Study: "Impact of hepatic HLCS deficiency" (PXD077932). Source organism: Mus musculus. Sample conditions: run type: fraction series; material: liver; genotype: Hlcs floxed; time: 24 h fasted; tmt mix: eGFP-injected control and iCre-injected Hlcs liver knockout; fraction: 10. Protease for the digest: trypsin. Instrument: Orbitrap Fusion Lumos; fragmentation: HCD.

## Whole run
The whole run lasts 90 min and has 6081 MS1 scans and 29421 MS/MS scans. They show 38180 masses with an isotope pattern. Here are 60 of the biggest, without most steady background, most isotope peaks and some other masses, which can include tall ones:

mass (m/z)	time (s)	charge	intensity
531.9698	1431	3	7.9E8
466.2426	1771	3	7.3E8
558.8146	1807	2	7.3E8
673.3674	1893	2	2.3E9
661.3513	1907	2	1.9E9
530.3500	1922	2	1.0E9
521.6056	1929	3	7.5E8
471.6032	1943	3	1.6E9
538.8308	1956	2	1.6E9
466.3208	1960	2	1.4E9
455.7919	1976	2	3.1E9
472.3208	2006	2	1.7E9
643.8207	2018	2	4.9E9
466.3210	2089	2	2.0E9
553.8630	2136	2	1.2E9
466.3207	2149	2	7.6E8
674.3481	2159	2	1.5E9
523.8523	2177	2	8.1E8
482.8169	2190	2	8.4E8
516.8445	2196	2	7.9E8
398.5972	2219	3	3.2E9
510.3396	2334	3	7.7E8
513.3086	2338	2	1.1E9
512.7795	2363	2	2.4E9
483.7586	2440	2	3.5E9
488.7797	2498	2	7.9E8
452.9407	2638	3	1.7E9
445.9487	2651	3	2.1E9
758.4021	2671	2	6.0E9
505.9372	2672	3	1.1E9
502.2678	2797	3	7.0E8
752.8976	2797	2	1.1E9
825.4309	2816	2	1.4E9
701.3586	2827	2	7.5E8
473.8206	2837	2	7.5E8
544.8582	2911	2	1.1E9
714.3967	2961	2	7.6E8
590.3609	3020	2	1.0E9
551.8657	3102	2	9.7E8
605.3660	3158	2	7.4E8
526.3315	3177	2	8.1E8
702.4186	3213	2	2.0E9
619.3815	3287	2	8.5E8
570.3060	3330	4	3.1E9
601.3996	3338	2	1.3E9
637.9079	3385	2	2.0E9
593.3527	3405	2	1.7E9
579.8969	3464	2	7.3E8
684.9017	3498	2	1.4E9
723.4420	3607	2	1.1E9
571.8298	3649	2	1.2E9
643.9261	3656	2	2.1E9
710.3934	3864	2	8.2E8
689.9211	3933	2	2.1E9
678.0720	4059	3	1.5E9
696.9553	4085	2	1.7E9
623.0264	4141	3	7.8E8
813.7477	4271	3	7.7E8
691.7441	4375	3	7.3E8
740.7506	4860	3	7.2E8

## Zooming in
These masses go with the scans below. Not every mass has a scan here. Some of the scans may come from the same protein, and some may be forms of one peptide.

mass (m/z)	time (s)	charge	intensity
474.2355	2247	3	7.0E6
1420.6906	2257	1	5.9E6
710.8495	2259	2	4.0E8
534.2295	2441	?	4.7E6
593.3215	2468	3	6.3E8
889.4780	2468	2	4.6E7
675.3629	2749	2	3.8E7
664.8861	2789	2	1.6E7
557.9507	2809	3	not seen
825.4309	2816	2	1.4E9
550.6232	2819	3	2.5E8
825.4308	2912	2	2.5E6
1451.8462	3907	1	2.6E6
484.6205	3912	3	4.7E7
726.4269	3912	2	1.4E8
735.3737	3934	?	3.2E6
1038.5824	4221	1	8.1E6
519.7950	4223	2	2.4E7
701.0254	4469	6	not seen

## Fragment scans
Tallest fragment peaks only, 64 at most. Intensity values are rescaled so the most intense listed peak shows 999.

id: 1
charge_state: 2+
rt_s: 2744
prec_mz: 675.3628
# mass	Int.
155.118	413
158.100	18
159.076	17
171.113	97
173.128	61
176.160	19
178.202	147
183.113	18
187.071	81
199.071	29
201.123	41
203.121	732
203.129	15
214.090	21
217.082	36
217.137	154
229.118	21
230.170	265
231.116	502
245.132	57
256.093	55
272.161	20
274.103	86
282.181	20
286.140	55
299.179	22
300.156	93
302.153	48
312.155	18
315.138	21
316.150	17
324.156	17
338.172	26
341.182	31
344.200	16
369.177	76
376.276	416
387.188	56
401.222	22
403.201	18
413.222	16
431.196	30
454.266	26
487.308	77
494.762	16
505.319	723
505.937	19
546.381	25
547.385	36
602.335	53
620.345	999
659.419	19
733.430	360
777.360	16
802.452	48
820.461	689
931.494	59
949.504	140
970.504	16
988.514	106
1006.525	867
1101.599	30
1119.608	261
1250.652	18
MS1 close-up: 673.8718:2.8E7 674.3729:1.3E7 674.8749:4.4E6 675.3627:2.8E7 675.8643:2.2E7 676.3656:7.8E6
Matched peaks: y1 +K(tmt) 376.276 | y2 +E 505.319 | y3 +D 620.345 | y4 +I 733.430 | y5 +S 820.461 | y6 +E 949.504 | y7 +G 1006.525 | y8 +I 1119.608 | y9 +M 1250.652 | b2 +VM 231.116 | b3 +I 344.200 | b4 +G 401.222 | y2-H2O 487.308 | y3-H2O 602.335 | y5-H2O 802.452 | y6-H2O 931.494 | y7-H2O 988.514 | y7-H2O^2+ 494.762 | y8-H2O 1101.599 | a2 203.121 | internal-GE-CO 159.076 | internal-IG 171.113 | internal-SI-CO 173.128 | internal-SI-H2O 183.113 | internal-GE 187.071 | internal-ES-H2O 199.071 | internal-SI 201.123 | internal-ES 217.082 | internal-MI-CO 217.137 | internal-ID 229.118 | internal-MI 245.132 | internal-GES-H2O 256.093 | internal-GES 274.103 | internal-IGE 300.156 | internal-MIG 302.153 | internal-SID 316.150 | internal-IGES 387.188 | internal-MIGE 431.196 | cleaved tag 230.170
Candidates, best first:
  VMIGESIDEK(tmt) (near certain, 99%)
From: Carbamoyl-phosphate synthase [ammonia], mitochondrial (Cps1, Q8C196)

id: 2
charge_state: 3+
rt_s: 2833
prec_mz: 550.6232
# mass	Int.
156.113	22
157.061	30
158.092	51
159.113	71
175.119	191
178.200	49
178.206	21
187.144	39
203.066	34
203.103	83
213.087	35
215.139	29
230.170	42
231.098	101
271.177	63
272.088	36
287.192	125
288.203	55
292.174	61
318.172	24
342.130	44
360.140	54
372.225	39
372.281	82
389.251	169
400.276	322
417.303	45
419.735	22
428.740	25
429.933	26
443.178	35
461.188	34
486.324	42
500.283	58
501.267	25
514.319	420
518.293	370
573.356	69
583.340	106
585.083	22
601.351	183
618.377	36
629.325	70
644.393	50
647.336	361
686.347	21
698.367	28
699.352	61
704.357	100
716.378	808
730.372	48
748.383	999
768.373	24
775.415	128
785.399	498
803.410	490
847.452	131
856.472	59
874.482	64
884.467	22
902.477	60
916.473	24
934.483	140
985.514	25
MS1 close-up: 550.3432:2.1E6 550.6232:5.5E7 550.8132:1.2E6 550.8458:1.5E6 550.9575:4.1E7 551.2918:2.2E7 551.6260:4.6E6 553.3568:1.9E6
Matched peaks: y1 +R 175.119 | y2 +L 288.203 | y3 +T 389.251 | y4 +E 518.293 | y5 +E 647.336 | y6 +T 748.383 | y7 +V 847.452 | y8 +S 934.483 | b1 +(tmt)-G 287.192 | b2 +L 400.276 | b3 +N 514.319 | b4 +S 601.351 | b5 +D 716.378 | b6 +S 803.410 | b7 +V 902.477 | y1-NH3 158.092 | y2-NH3 271.177 | y3-NH3 372.225 | y4-H2O 500.283 | y4-NH3 501.267 | y5-H2O 629.325 | y6-H2O 730.372 | y8-H2O 916.473 | b4-H2O 583.340 | b5-H2O 698.367 | b5-NH3 699.352 | b6-H2O 785.399 | b7-H2O 884.467 | b8-H2O 985.514 | a2 372.281 | a3 486.324 | a4 573.356 | a6 775.415 | a7 874.482 | internal-TL-CO 187.144 | internal-SD 203.066 | internal-TE-CO 203.103 | internal-TE-H2O 213.087 | internal-TL 215.139 | internal-TE 231.098 | internal-TEE-H2O 342.130 | internal-TEE 360.140 | internal-TEET 461.188 | cleaved tag 230.170
Candidates, best first:
  (tmt)-GLNSDSVTEETLR (near certain, 99%)
From: Carbamoyl-phosphate synthase [ammonia], mitochondrial (Cps1, Q8C196)

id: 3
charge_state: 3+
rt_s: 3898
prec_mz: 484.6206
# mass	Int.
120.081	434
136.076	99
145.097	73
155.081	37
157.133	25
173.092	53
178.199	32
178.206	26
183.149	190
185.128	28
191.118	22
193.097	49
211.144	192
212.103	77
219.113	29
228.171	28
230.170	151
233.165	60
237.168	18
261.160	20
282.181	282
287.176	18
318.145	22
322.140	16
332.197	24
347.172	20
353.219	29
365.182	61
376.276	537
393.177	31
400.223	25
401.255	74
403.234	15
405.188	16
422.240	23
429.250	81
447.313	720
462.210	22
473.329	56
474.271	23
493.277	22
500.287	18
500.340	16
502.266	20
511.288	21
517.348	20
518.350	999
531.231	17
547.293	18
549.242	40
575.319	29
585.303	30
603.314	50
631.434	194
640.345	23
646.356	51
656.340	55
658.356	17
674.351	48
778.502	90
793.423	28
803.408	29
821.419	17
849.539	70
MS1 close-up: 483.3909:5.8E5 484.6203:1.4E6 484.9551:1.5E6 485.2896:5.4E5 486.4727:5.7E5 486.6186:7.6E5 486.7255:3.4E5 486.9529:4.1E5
Matched peaks: y1 +K(tmt) 376.276 | y2 +A 447.313 | y3 +A 518.350 | y4 +I 631.434 | y5 +F 778.502 | y6 +A 849.539 | b2 +AT 173.092 | b4 +GY 393.177 | b6 +PL 603.314 | b7 +A 674.351 | b8 +F 821.419 | y3-H2O 500.340 | b2-H2O 155.081 | b3-H2O 212.103 | b6-H2O 585.303 | b7-H2O 656.340 | b8-H2O 803.408 | a2 145.097 | a4 365.182 | a6 575.319 | a7 646.356 | a8 793.423 | internal-LA-CO 157.133 | internal-PL-CO 183.149 | internal-LA 185.128 | internal-AF-CO 191.118 | internal-PL 211.144 | internal-AF 219.113 | internal-FI-CO 233.165 | internal-FI 261.160 | internal-PLA 282.181 | internal-GYP 318.145 | internal-TGY 322.140 | internal-LAF 332.197 | internal-AFIA 403.234 | internal-PLAF 429.250 | Imm-F 120.081 | Imm-Y 136.076 | cleaved tag 230.170
Candidates, best first:
  ATGYPLAFIAAK(tmt) (near certain, 99%)
From: Carbamoyl-phosphate synthase [ammonia], mitochondrial (Cps1, Q8C196)

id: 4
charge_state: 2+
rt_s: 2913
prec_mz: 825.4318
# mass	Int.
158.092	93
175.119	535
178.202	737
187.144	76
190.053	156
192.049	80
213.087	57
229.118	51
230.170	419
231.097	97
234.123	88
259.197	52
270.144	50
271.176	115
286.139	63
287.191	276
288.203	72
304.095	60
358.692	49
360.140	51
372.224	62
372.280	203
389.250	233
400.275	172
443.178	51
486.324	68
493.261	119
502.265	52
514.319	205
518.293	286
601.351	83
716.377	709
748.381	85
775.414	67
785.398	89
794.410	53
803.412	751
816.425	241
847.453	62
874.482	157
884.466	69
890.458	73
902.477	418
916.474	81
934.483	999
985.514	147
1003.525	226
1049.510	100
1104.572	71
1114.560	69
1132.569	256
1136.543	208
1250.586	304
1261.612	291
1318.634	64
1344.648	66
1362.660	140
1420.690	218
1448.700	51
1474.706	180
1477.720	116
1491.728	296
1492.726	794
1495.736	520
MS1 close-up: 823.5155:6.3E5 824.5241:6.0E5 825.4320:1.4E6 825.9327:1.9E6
The same neutral mass as scan 2, at another charge. The peaks in common include that scan's b7, y1, y2, y3, y4, y6, y7 and y8.
Matched peaks: y1 +R 175.119 | y2 +L 288.203 | y3 +T 389.250 | y4 +E 518.293 | y6 +TE 748.381 | y7 +V 847.453 | y8 +S 934.483 | y9 +D 1049.510 | y10 +S 1136.543 | y11 +N 1250.586 | b1 +(tmt)-G 287.191 | b2 +L 400.275 | b3 +N 514.319 | b4 +S 601.351 | b5 +D 716.377 | b6 +S 803.412 | b7 +V 902.477 | b8 +T 1003.525 | b9 +E 1132.569 | b10 +E 1261.612 | b11 +T 1362.660 | y1-NH3 158.092 | y2-NH3 271.176 | y3-NH3 372.224 | y8-H2O 916.474 | b6-H2O 785.398 | b7-H2O 884.466 | b8-H2O 985.514 | b9-H2O 1114.560 | b11-H2O 1344.648 | a1 259.197 | a2 372.280 | a3 486.324 | a6 775.414 | a7 874.482 | a9 1104.572 | parent-H2O^2+ 816.425 | internal-TE-H2O 213.087 | internal-TE 231.097 | internal-TEE 360.140 | cleaved tag 230.170
Candidates, best first:
  (tmt)-GLNSDSVTEETLR (near certain, 99%)
From: Carbamoyl-phosphate synthase [ammonia], mitochondrial (Cps1, Q8C196)

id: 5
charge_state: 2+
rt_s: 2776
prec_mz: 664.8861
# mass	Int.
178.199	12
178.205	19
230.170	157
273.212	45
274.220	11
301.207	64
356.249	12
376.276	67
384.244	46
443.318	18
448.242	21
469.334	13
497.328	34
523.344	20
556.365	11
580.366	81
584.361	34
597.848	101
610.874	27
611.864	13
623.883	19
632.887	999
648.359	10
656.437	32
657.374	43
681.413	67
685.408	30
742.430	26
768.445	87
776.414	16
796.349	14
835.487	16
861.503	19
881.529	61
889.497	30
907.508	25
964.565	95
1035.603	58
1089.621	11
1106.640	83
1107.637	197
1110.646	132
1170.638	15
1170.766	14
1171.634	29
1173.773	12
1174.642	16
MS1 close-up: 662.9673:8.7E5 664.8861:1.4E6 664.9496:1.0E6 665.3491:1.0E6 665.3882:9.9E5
Matched peaks: y1 +K(tmt) 376.276 | y2 +F 523.344 | y3 +G 580.366 | y4 +T 681.413 | y5 +S 768.445 | y6 +L 881.529 | b1 +(tmt)-A 301.207 | b2 +M(ox) 448.242 | b4 +LS 648.359 | y7-CH4SO 964.565 | b2-CH4SO 384.244 | b3-CH4SO 497.328 | b4-CH4SO 584.361 | b5-CH4SO 685.408 | b6-CH4SO 742.430 | b7-CH4SO 889.497 | a1 273.212 | parent-CH4SO^2+ 632.887 | cleaved tag 230.170
Candidates, best first:
  (tmt)-AM(ox)LSTGFK(tmt) (near certain, 99%)
From: Carbamoyl-phosphate synthase [ammonia], mitochondrial (Cps1, Q8C196) (or a close relative)

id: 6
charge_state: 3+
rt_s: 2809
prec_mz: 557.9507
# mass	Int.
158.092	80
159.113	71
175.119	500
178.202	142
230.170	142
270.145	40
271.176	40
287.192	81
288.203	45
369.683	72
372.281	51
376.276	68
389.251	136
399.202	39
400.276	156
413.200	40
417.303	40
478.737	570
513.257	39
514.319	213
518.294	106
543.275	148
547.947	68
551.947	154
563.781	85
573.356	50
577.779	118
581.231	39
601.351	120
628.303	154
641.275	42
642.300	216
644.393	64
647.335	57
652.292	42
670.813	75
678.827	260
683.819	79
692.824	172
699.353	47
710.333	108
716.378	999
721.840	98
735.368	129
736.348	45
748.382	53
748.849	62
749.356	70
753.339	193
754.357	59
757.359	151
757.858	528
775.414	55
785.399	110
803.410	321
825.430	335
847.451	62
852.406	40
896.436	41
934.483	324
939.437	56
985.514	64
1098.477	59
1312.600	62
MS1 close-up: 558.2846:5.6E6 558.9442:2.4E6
Compared with scan 4, this peptide measures about 21.98 Da heavier. Shared peaks include scan 4's b4, y1, y2, y3, y4, y6, y7 and y8.
Matched peaks: y1 +R 175.119 | y2 +L 288.203 | y3 +T 389.251 | y4 +E 518.294 | y5 +E 647.335 | y6 +T 748.382 | y7 +V 847.451 | y8 +S 934.483 | b1 +(tmt)-G 287.192 | b2 +L 400.276 | b3 +N 514.319 | b4 +S 601.351 | y1-NH3 158.092 | y2-NH3 271.176 | a2 372.281 | a4 573.356 | parent-H2O^3+ 551.947 | cleaved tag 230.170
Candidates, best first:
  (tmt)-GLNSDSVTEETLR, carrying a sodium ion in place of a proton (+21.982 Da) at an undetermined site (very likely, 90%)
From: Carbamoyl-phosphate synthase [ammonia], mitochondrial (Cps1, Q8C196)

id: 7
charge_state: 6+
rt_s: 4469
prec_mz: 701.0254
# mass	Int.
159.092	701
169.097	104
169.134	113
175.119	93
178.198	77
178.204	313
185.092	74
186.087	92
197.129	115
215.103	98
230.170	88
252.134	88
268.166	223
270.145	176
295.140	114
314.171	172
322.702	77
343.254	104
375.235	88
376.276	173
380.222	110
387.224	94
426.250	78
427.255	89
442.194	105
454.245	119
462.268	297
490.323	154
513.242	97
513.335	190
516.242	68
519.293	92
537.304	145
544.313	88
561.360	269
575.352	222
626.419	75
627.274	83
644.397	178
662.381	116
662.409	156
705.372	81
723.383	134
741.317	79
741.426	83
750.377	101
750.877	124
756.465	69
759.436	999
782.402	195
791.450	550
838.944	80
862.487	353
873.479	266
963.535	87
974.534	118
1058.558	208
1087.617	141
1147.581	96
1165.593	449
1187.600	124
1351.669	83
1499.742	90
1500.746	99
Matched peaks: y1 +R 175.119 | y3 +SI 375.235 | y4 +S 462.268 | y5 +L 575.352 | y6 +S 662.381 | y7 +P 759.436 | y7^2+ 380.222 | y8 +N 873.479 | y10 +GQ 1058.558 | y11 +E 1187.600 | y14 +PSQ 1499.742 | y14^2+ 750.377 | b1 +(tmt)-L 343.254 | b2 +F 490.323 | b3 +A 561.360 | b4 +T 662.409 | b5 +E 791.450 | b6 +A 862.487 | b7 +T 963.535 | b9 +SD 1165.593 | b10 +W 1351.669 | y7-H2O 741.426 | b4-H2O 644.397 | b9-H2O 1147.581 | internal-PA 169.097 | internal-VP-CO 169.134 | internal-PS 185.092 | internal-NA 186.087 | internal-VP 197.129 | internal-PAT-H2O 252.134 | internal-VPA 268.166 | internal-PAT 270.145 | internal-PSQE 442.194 | internal-PVAW 454.245 | internal-PATPVA 537.304 | internal-PSQEGQ 627.274 | Imm-W 159.092 | cleaved tag 230.170 | y14^2+ 13C 750.877 | y14 13C 1500.746
Candidates, best first:
  (tmt)-LFATEATSDWLNANNVPATPVAWPSQEGQNPSLSSIR as its M+3 isotope (very likely, 95%)
From: Carbamoyl-phosphate synthase [ammonia], mitochondrial (Cps1, Q8C196)

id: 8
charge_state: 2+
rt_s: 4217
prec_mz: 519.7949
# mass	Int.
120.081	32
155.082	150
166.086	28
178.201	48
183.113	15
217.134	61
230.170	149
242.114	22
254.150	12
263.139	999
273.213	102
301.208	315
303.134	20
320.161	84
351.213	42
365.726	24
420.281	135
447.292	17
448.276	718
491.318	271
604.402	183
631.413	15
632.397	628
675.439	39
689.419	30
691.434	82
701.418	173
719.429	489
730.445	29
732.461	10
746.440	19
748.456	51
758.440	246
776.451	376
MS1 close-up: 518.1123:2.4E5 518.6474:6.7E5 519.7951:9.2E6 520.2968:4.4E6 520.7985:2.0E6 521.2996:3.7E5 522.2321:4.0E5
Matched peaks: y1 +F 166.086 | y2 +P 263.139 | y3 +G 320.161 | b1 +(tmt)-A 301.208 | b2 +F 448.276 | b4 +AI 632.397 | b5 +S 719.429 | b6 +G 776.451 | b5-H2O 701.418 | b6-H2O 758.440 | a1 273.213 | a2 420.281 | a3 491.318 | a4 604.402 | a5 691.434 | a6 748.456 | internal-GP 155.082 | internal-SGP 242.114 | Imm-F 120.081 | cleaved tag 230.170
Candidates, best first:
  (tmt)-AFAISGPF (near certain, 99%)
From: Carbamoyl-phosphate synthase [ammonia], mitochondrial (Cps1, Q8C196)

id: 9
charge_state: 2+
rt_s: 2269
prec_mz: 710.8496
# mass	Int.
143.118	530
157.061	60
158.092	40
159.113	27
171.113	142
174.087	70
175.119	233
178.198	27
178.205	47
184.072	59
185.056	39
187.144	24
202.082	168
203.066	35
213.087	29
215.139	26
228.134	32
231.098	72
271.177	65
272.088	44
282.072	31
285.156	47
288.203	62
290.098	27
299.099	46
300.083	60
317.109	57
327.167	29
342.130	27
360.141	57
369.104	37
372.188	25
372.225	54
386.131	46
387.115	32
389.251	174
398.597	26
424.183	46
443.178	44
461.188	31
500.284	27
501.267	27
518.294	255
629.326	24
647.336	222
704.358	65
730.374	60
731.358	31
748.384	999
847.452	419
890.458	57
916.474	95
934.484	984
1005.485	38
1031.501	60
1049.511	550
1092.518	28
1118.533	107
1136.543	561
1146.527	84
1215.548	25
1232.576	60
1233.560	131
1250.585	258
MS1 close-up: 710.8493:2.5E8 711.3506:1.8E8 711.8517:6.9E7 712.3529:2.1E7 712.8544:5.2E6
Compared with scan 2, the neutral mass is about 229.16 Da lighter. Recurring here: that scan's y1, y2, y3, y4, y5, y6, y7 and y8. Shifted by that mass: scan 2's b2 to 171.113, b3 to 285.156, b4 to 372.188.
Matched peaks: y1 +R 175.119 | y2 +L 288.203 | y3 +T 389.251 | y4 +E 518.294 | y5 +E 647.336 | y6 +T 748.384 | y7 +V 847.452 | y8 +S 934.484 | y9 +D 1049.511 | y10 +S 1136.543 | y11 +N 1250.585 | b2 +GL 171.113 | b3 +N 285.156 | b4 +S 372.188 | y1-NH3 158.092 | y2-NH3 271.177 | y3-NH3 372.225 | y4-H2O 500.284 | y4-NH3 501.267 | y5-H2O 629.326 | y6-H2O 730.374 | y6-NH3 731.358 | y8-H2O 916.474 | y9-H2O 1031.501 | y10-H2O 1118.533 | y11-H2O 1232.576 | y11-NH3 1233.560 | a2 143.118 | internal-NS-CO 174.087 | internal-NS-H2O 184.072 | internal-SD-H2O 185.056 | internal-TL-CO 187.144 | internal-NS 202.082 | internal-SD 203.066 | internal-TE-H2O 213.087 | internal-TL 215.139 | internal-LN 228.134 | internal-TE 231.098 | internal-SDS-H2O 272.088 | internal-SDS 290.098 | internal-NSD-H2O 299.099 | internal-NSD 317.109 | internal-TEE-H2O 342.130 | internal-TEE 360.141 | internal-TEET 461.188
Candidates, best first:
  GLNSDSVTEETLR (near certain, 99%)
From: Carbamoyl-phosphate synthase [ammonia], mitochondrial (Cps1, Q8C196)

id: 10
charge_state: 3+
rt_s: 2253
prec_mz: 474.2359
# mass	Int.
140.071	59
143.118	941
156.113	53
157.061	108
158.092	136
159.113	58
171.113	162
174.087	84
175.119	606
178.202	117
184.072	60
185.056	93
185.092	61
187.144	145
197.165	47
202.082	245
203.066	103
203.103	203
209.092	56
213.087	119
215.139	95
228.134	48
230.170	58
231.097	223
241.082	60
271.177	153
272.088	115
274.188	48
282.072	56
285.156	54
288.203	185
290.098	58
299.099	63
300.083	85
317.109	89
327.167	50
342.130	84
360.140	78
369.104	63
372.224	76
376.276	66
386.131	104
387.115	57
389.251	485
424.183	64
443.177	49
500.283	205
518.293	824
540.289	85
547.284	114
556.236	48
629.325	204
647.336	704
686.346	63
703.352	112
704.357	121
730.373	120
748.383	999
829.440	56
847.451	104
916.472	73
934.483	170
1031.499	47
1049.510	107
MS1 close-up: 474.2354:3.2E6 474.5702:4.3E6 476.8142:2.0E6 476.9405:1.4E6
Same neutral mass as scan 9, at another charge and at about the same time. Shared peaks include scan 9's y2, y3, y4, y5, y6, y7, y8 and y9.
Matched peaks: y1 +R 175.119 | y2 +L 288.203 | y3 +T 389.251 | y4 +E 518.293 | y5 +E 647.336 | y6 +T 748.383 | y7 +V 847.451 | y8 +S 934.483 | y9 +D 1049.510 | b2 +GL 171.113 | b3 +N 285.156 | y1-NH3 158.092 | y2-NH3 271.177 | y3-NH3 372.224 | y4-H2O 500.283 | y5-H2O 629.325 | y6-H2O 730.373 | y7-H2O 829.440 | y8-H2O 916.472 | y9-H2O 1031.499 | b6-H2O 556.236 | a2 143.118 | internal-NS-CO 174.087 | internal-NS-H2O 184.072 | internal-SD-H2O 185.056 | internal-TL-CO 187.144 | internal-NS 202.082 | internal-SD 203.066 | internal-TE-CO 203.103 | internal-TE-H2O 213.087 | internal-TL 215.139 | internal-LN 228.134 | internal-TE 231.097 | internal-SDS-H2O 272.088 | internal-SDS 290.098 | internal-NSD-H2O 299.099 | internal-NSD 317.109 | internal-TEE-H2O 342.130 | internal-TEE 360.140
Candidates, best first:
  GLNSDSVTEETLR (near certain, 99%)
From: Carbamoyl-phosphate synthase [ammonia], mitochondrial (Cps1, Q8C196)

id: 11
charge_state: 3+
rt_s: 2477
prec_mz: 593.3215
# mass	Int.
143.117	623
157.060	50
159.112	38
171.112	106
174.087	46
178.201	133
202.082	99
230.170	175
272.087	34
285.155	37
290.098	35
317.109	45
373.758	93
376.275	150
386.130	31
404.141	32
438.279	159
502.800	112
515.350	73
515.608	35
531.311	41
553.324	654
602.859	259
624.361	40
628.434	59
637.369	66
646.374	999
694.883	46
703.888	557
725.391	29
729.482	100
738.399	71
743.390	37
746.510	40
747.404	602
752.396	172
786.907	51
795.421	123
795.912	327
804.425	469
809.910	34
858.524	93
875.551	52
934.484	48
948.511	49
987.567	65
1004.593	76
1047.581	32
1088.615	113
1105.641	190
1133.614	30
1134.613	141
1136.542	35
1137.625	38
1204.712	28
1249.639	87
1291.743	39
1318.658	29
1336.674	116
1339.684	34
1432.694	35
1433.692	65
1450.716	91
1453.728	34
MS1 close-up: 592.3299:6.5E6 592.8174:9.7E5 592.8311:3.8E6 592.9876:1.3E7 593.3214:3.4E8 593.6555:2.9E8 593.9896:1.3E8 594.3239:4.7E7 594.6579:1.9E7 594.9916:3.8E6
Against scan 10, the neutral mass is about 357.26 Da heavier. Shared peaks include that scan's b2 and b3. Moved by the same mass: that scan's y3 to 746.510 (y4 here), y4 to 875.551 (y5 here), y5 to 1004.593 (y6 here), y6 to 1105.641 (y7 here), y7 to 1204.712 (y8 here).
Matched peaks: y1 +K(tmt) 376.275 | y4 +TLR 746.510 | y4^2+ 373.758 | y5 +E 875.551 | y5^2+ 438.279 | y6 +E 1004.593 | y6^2+ 502.800 | y7 +T 1105.641 | y7^2+ 553.324 | y8 +V 1204.712 | y8^2+ 602.859 | y9 +S 1291.743 | y9^2+ 646.374 | y10^2+ +D 703.888 | y11^2+ +S 747.404 | y12^2+ +N 804.425 | b2 +GL 171.112 | b3 +N 285.155 | y2-NH3 515.350 | y3-NH3 628.434 | y4-NH3 729.482 | y5-NH3 858.524 | y6-NH3 987.567 | y7-NH3 1088.615 | y9-H2O^2+ 637.369 | y10-H2O^2+ 694.883 | y11-H2O^2+ 738.399 | y12-H2O^2+ 795.421 | y12-NH3^2+ 795.912 | a2 143.117 | internal-NS-CO 174.087 | internal-NS 202.082 | internal-SDS-H2O 272.087 | internal-SDS 290.098 | internal-NSD 317.109 | internal-NSDS 404.141 | cleaved tag 230.170
Candidates, best first:
  GLNSDSVTEETLRK(tmt) (near certain, 99%)
From: Carbamoyl-phosphate synthase [ammonia], mitochondrial (Cps1, Q8C196)

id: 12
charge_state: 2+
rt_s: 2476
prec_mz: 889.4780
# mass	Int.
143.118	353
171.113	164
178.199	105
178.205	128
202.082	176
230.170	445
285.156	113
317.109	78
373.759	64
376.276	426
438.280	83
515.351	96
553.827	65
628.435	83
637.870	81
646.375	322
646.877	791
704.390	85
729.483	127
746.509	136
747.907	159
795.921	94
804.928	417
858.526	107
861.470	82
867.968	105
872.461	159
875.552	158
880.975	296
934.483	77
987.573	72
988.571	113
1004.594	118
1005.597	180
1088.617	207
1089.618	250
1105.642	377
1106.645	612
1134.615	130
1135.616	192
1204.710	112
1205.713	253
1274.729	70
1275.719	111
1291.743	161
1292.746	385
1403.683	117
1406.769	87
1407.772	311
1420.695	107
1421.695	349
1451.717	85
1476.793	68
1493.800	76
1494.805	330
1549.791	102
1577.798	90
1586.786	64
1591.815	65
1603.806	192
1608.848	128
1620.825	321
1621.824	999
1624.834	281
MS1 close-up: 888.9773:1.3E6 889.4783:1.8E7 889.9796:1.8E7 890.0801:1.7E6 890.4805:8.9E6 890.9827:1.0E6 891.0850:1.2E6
The same neutral mass as scan 11, at another charge and at about the same time. Shared peaks include that scan's y1, y4, y5, y6, y7, y8, y9 and y9^2+.
Matched peaks: y1 +K(tmt) 376.276 | y4 +TLR 746.509 | y5 +E 875.552 | y6 +E 1004.594 | y7 +T 1105.642 | y8 +V 1204.710 | y9 +S 1291.743 | y9^2+ 646.375 | y10 +D 1406.769 | y11 +S 1493.800 | b2 +GL 171.113 | b3 +N 285.156 | y2-NH3 515.351 | y3-NH3 628.435 | y4-NH3 729.483 | y5-NH3 858.526 | y6-NH3 987.573 | y7-NH3 1088.617 | a2 143.118 | internal-NSD 317.109 | cleaved tag 230.170 | y7-NH3 13C 1089.618
Candidates, best first:
  GLNSDSVTEETLRK(tmt) (near certain, 99%)
From: Carbamoyl-phosphate synthase [ammonia], mitochondrial (Cps1, Q8C196)

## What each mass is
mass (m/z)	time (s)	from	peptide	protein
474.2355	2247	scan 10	GLNSDSVTEETLR	Cps1
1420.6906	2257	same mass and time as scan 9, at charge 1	GLNSDSVTEETLR	Cps1
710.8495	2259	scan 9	GLNSDSVTEETLR	Cps1
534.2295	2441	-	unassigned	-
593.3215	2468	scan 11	GLNSDSVTEETLRK(tmt)	Cps1
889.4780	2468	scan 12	GLNSDSVTEETLRK(tmt)	Cps1
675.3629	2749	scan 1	VMIGESIDEK(tmt)	Cps1
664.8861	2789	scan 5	(tmt)-AM(ox)LSTGFK(tmt)	Cps1 (or a close relative)
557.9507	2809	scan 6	(tmt)-GLNSDSVTEETLR and a sodium ion in place of a proton (+21.982 Da), position not fixed by the fragments	Cps1
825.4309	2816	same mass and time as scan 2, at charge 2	(tmt)-GLNSDSVTEETLR	Cps1
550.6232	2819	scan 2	(tmt)-GLNSDSVTEETLR	Cps1
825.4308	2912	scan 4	(tmt)-GLNSDSVTEETLR	Cps1
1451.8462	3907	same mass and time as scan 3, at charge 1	ATGYPLAFIAAK(tmt)	Cps1
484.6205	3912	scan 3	ATGYPLAFIAAK(tmt)	Cps1
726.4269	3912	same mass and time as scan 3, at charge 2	ATGYPLAFIAAK(tmt)	Cps1
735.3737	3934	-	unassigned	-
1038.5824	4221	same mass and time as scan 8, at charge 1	(tmt)-AFAISGPF	Cps1
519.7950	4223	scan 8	(tmt)-AFAISGPF	Cps1
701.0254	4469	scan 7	(tmt)-LFATEATSDWLNANNVPATPVAWPSQEGQNPSLSSIR as its M+3 isotope	Cps1

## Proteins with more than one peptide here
- Scans 1, 2, 3, 4, 5, 6, 7, 8, 9, 10, 11 and 12: 7 peptides of Carbamoyl-phosphate synthase [ammonia], mitochondrial (Cps1, Q8C196). These scans cover residues 729-740, 893-906, 1233-1240, 1282-1291, 1349-1356 and 1388-1424 of its 1500 residues. 1 of the peptides could also come from a close relative.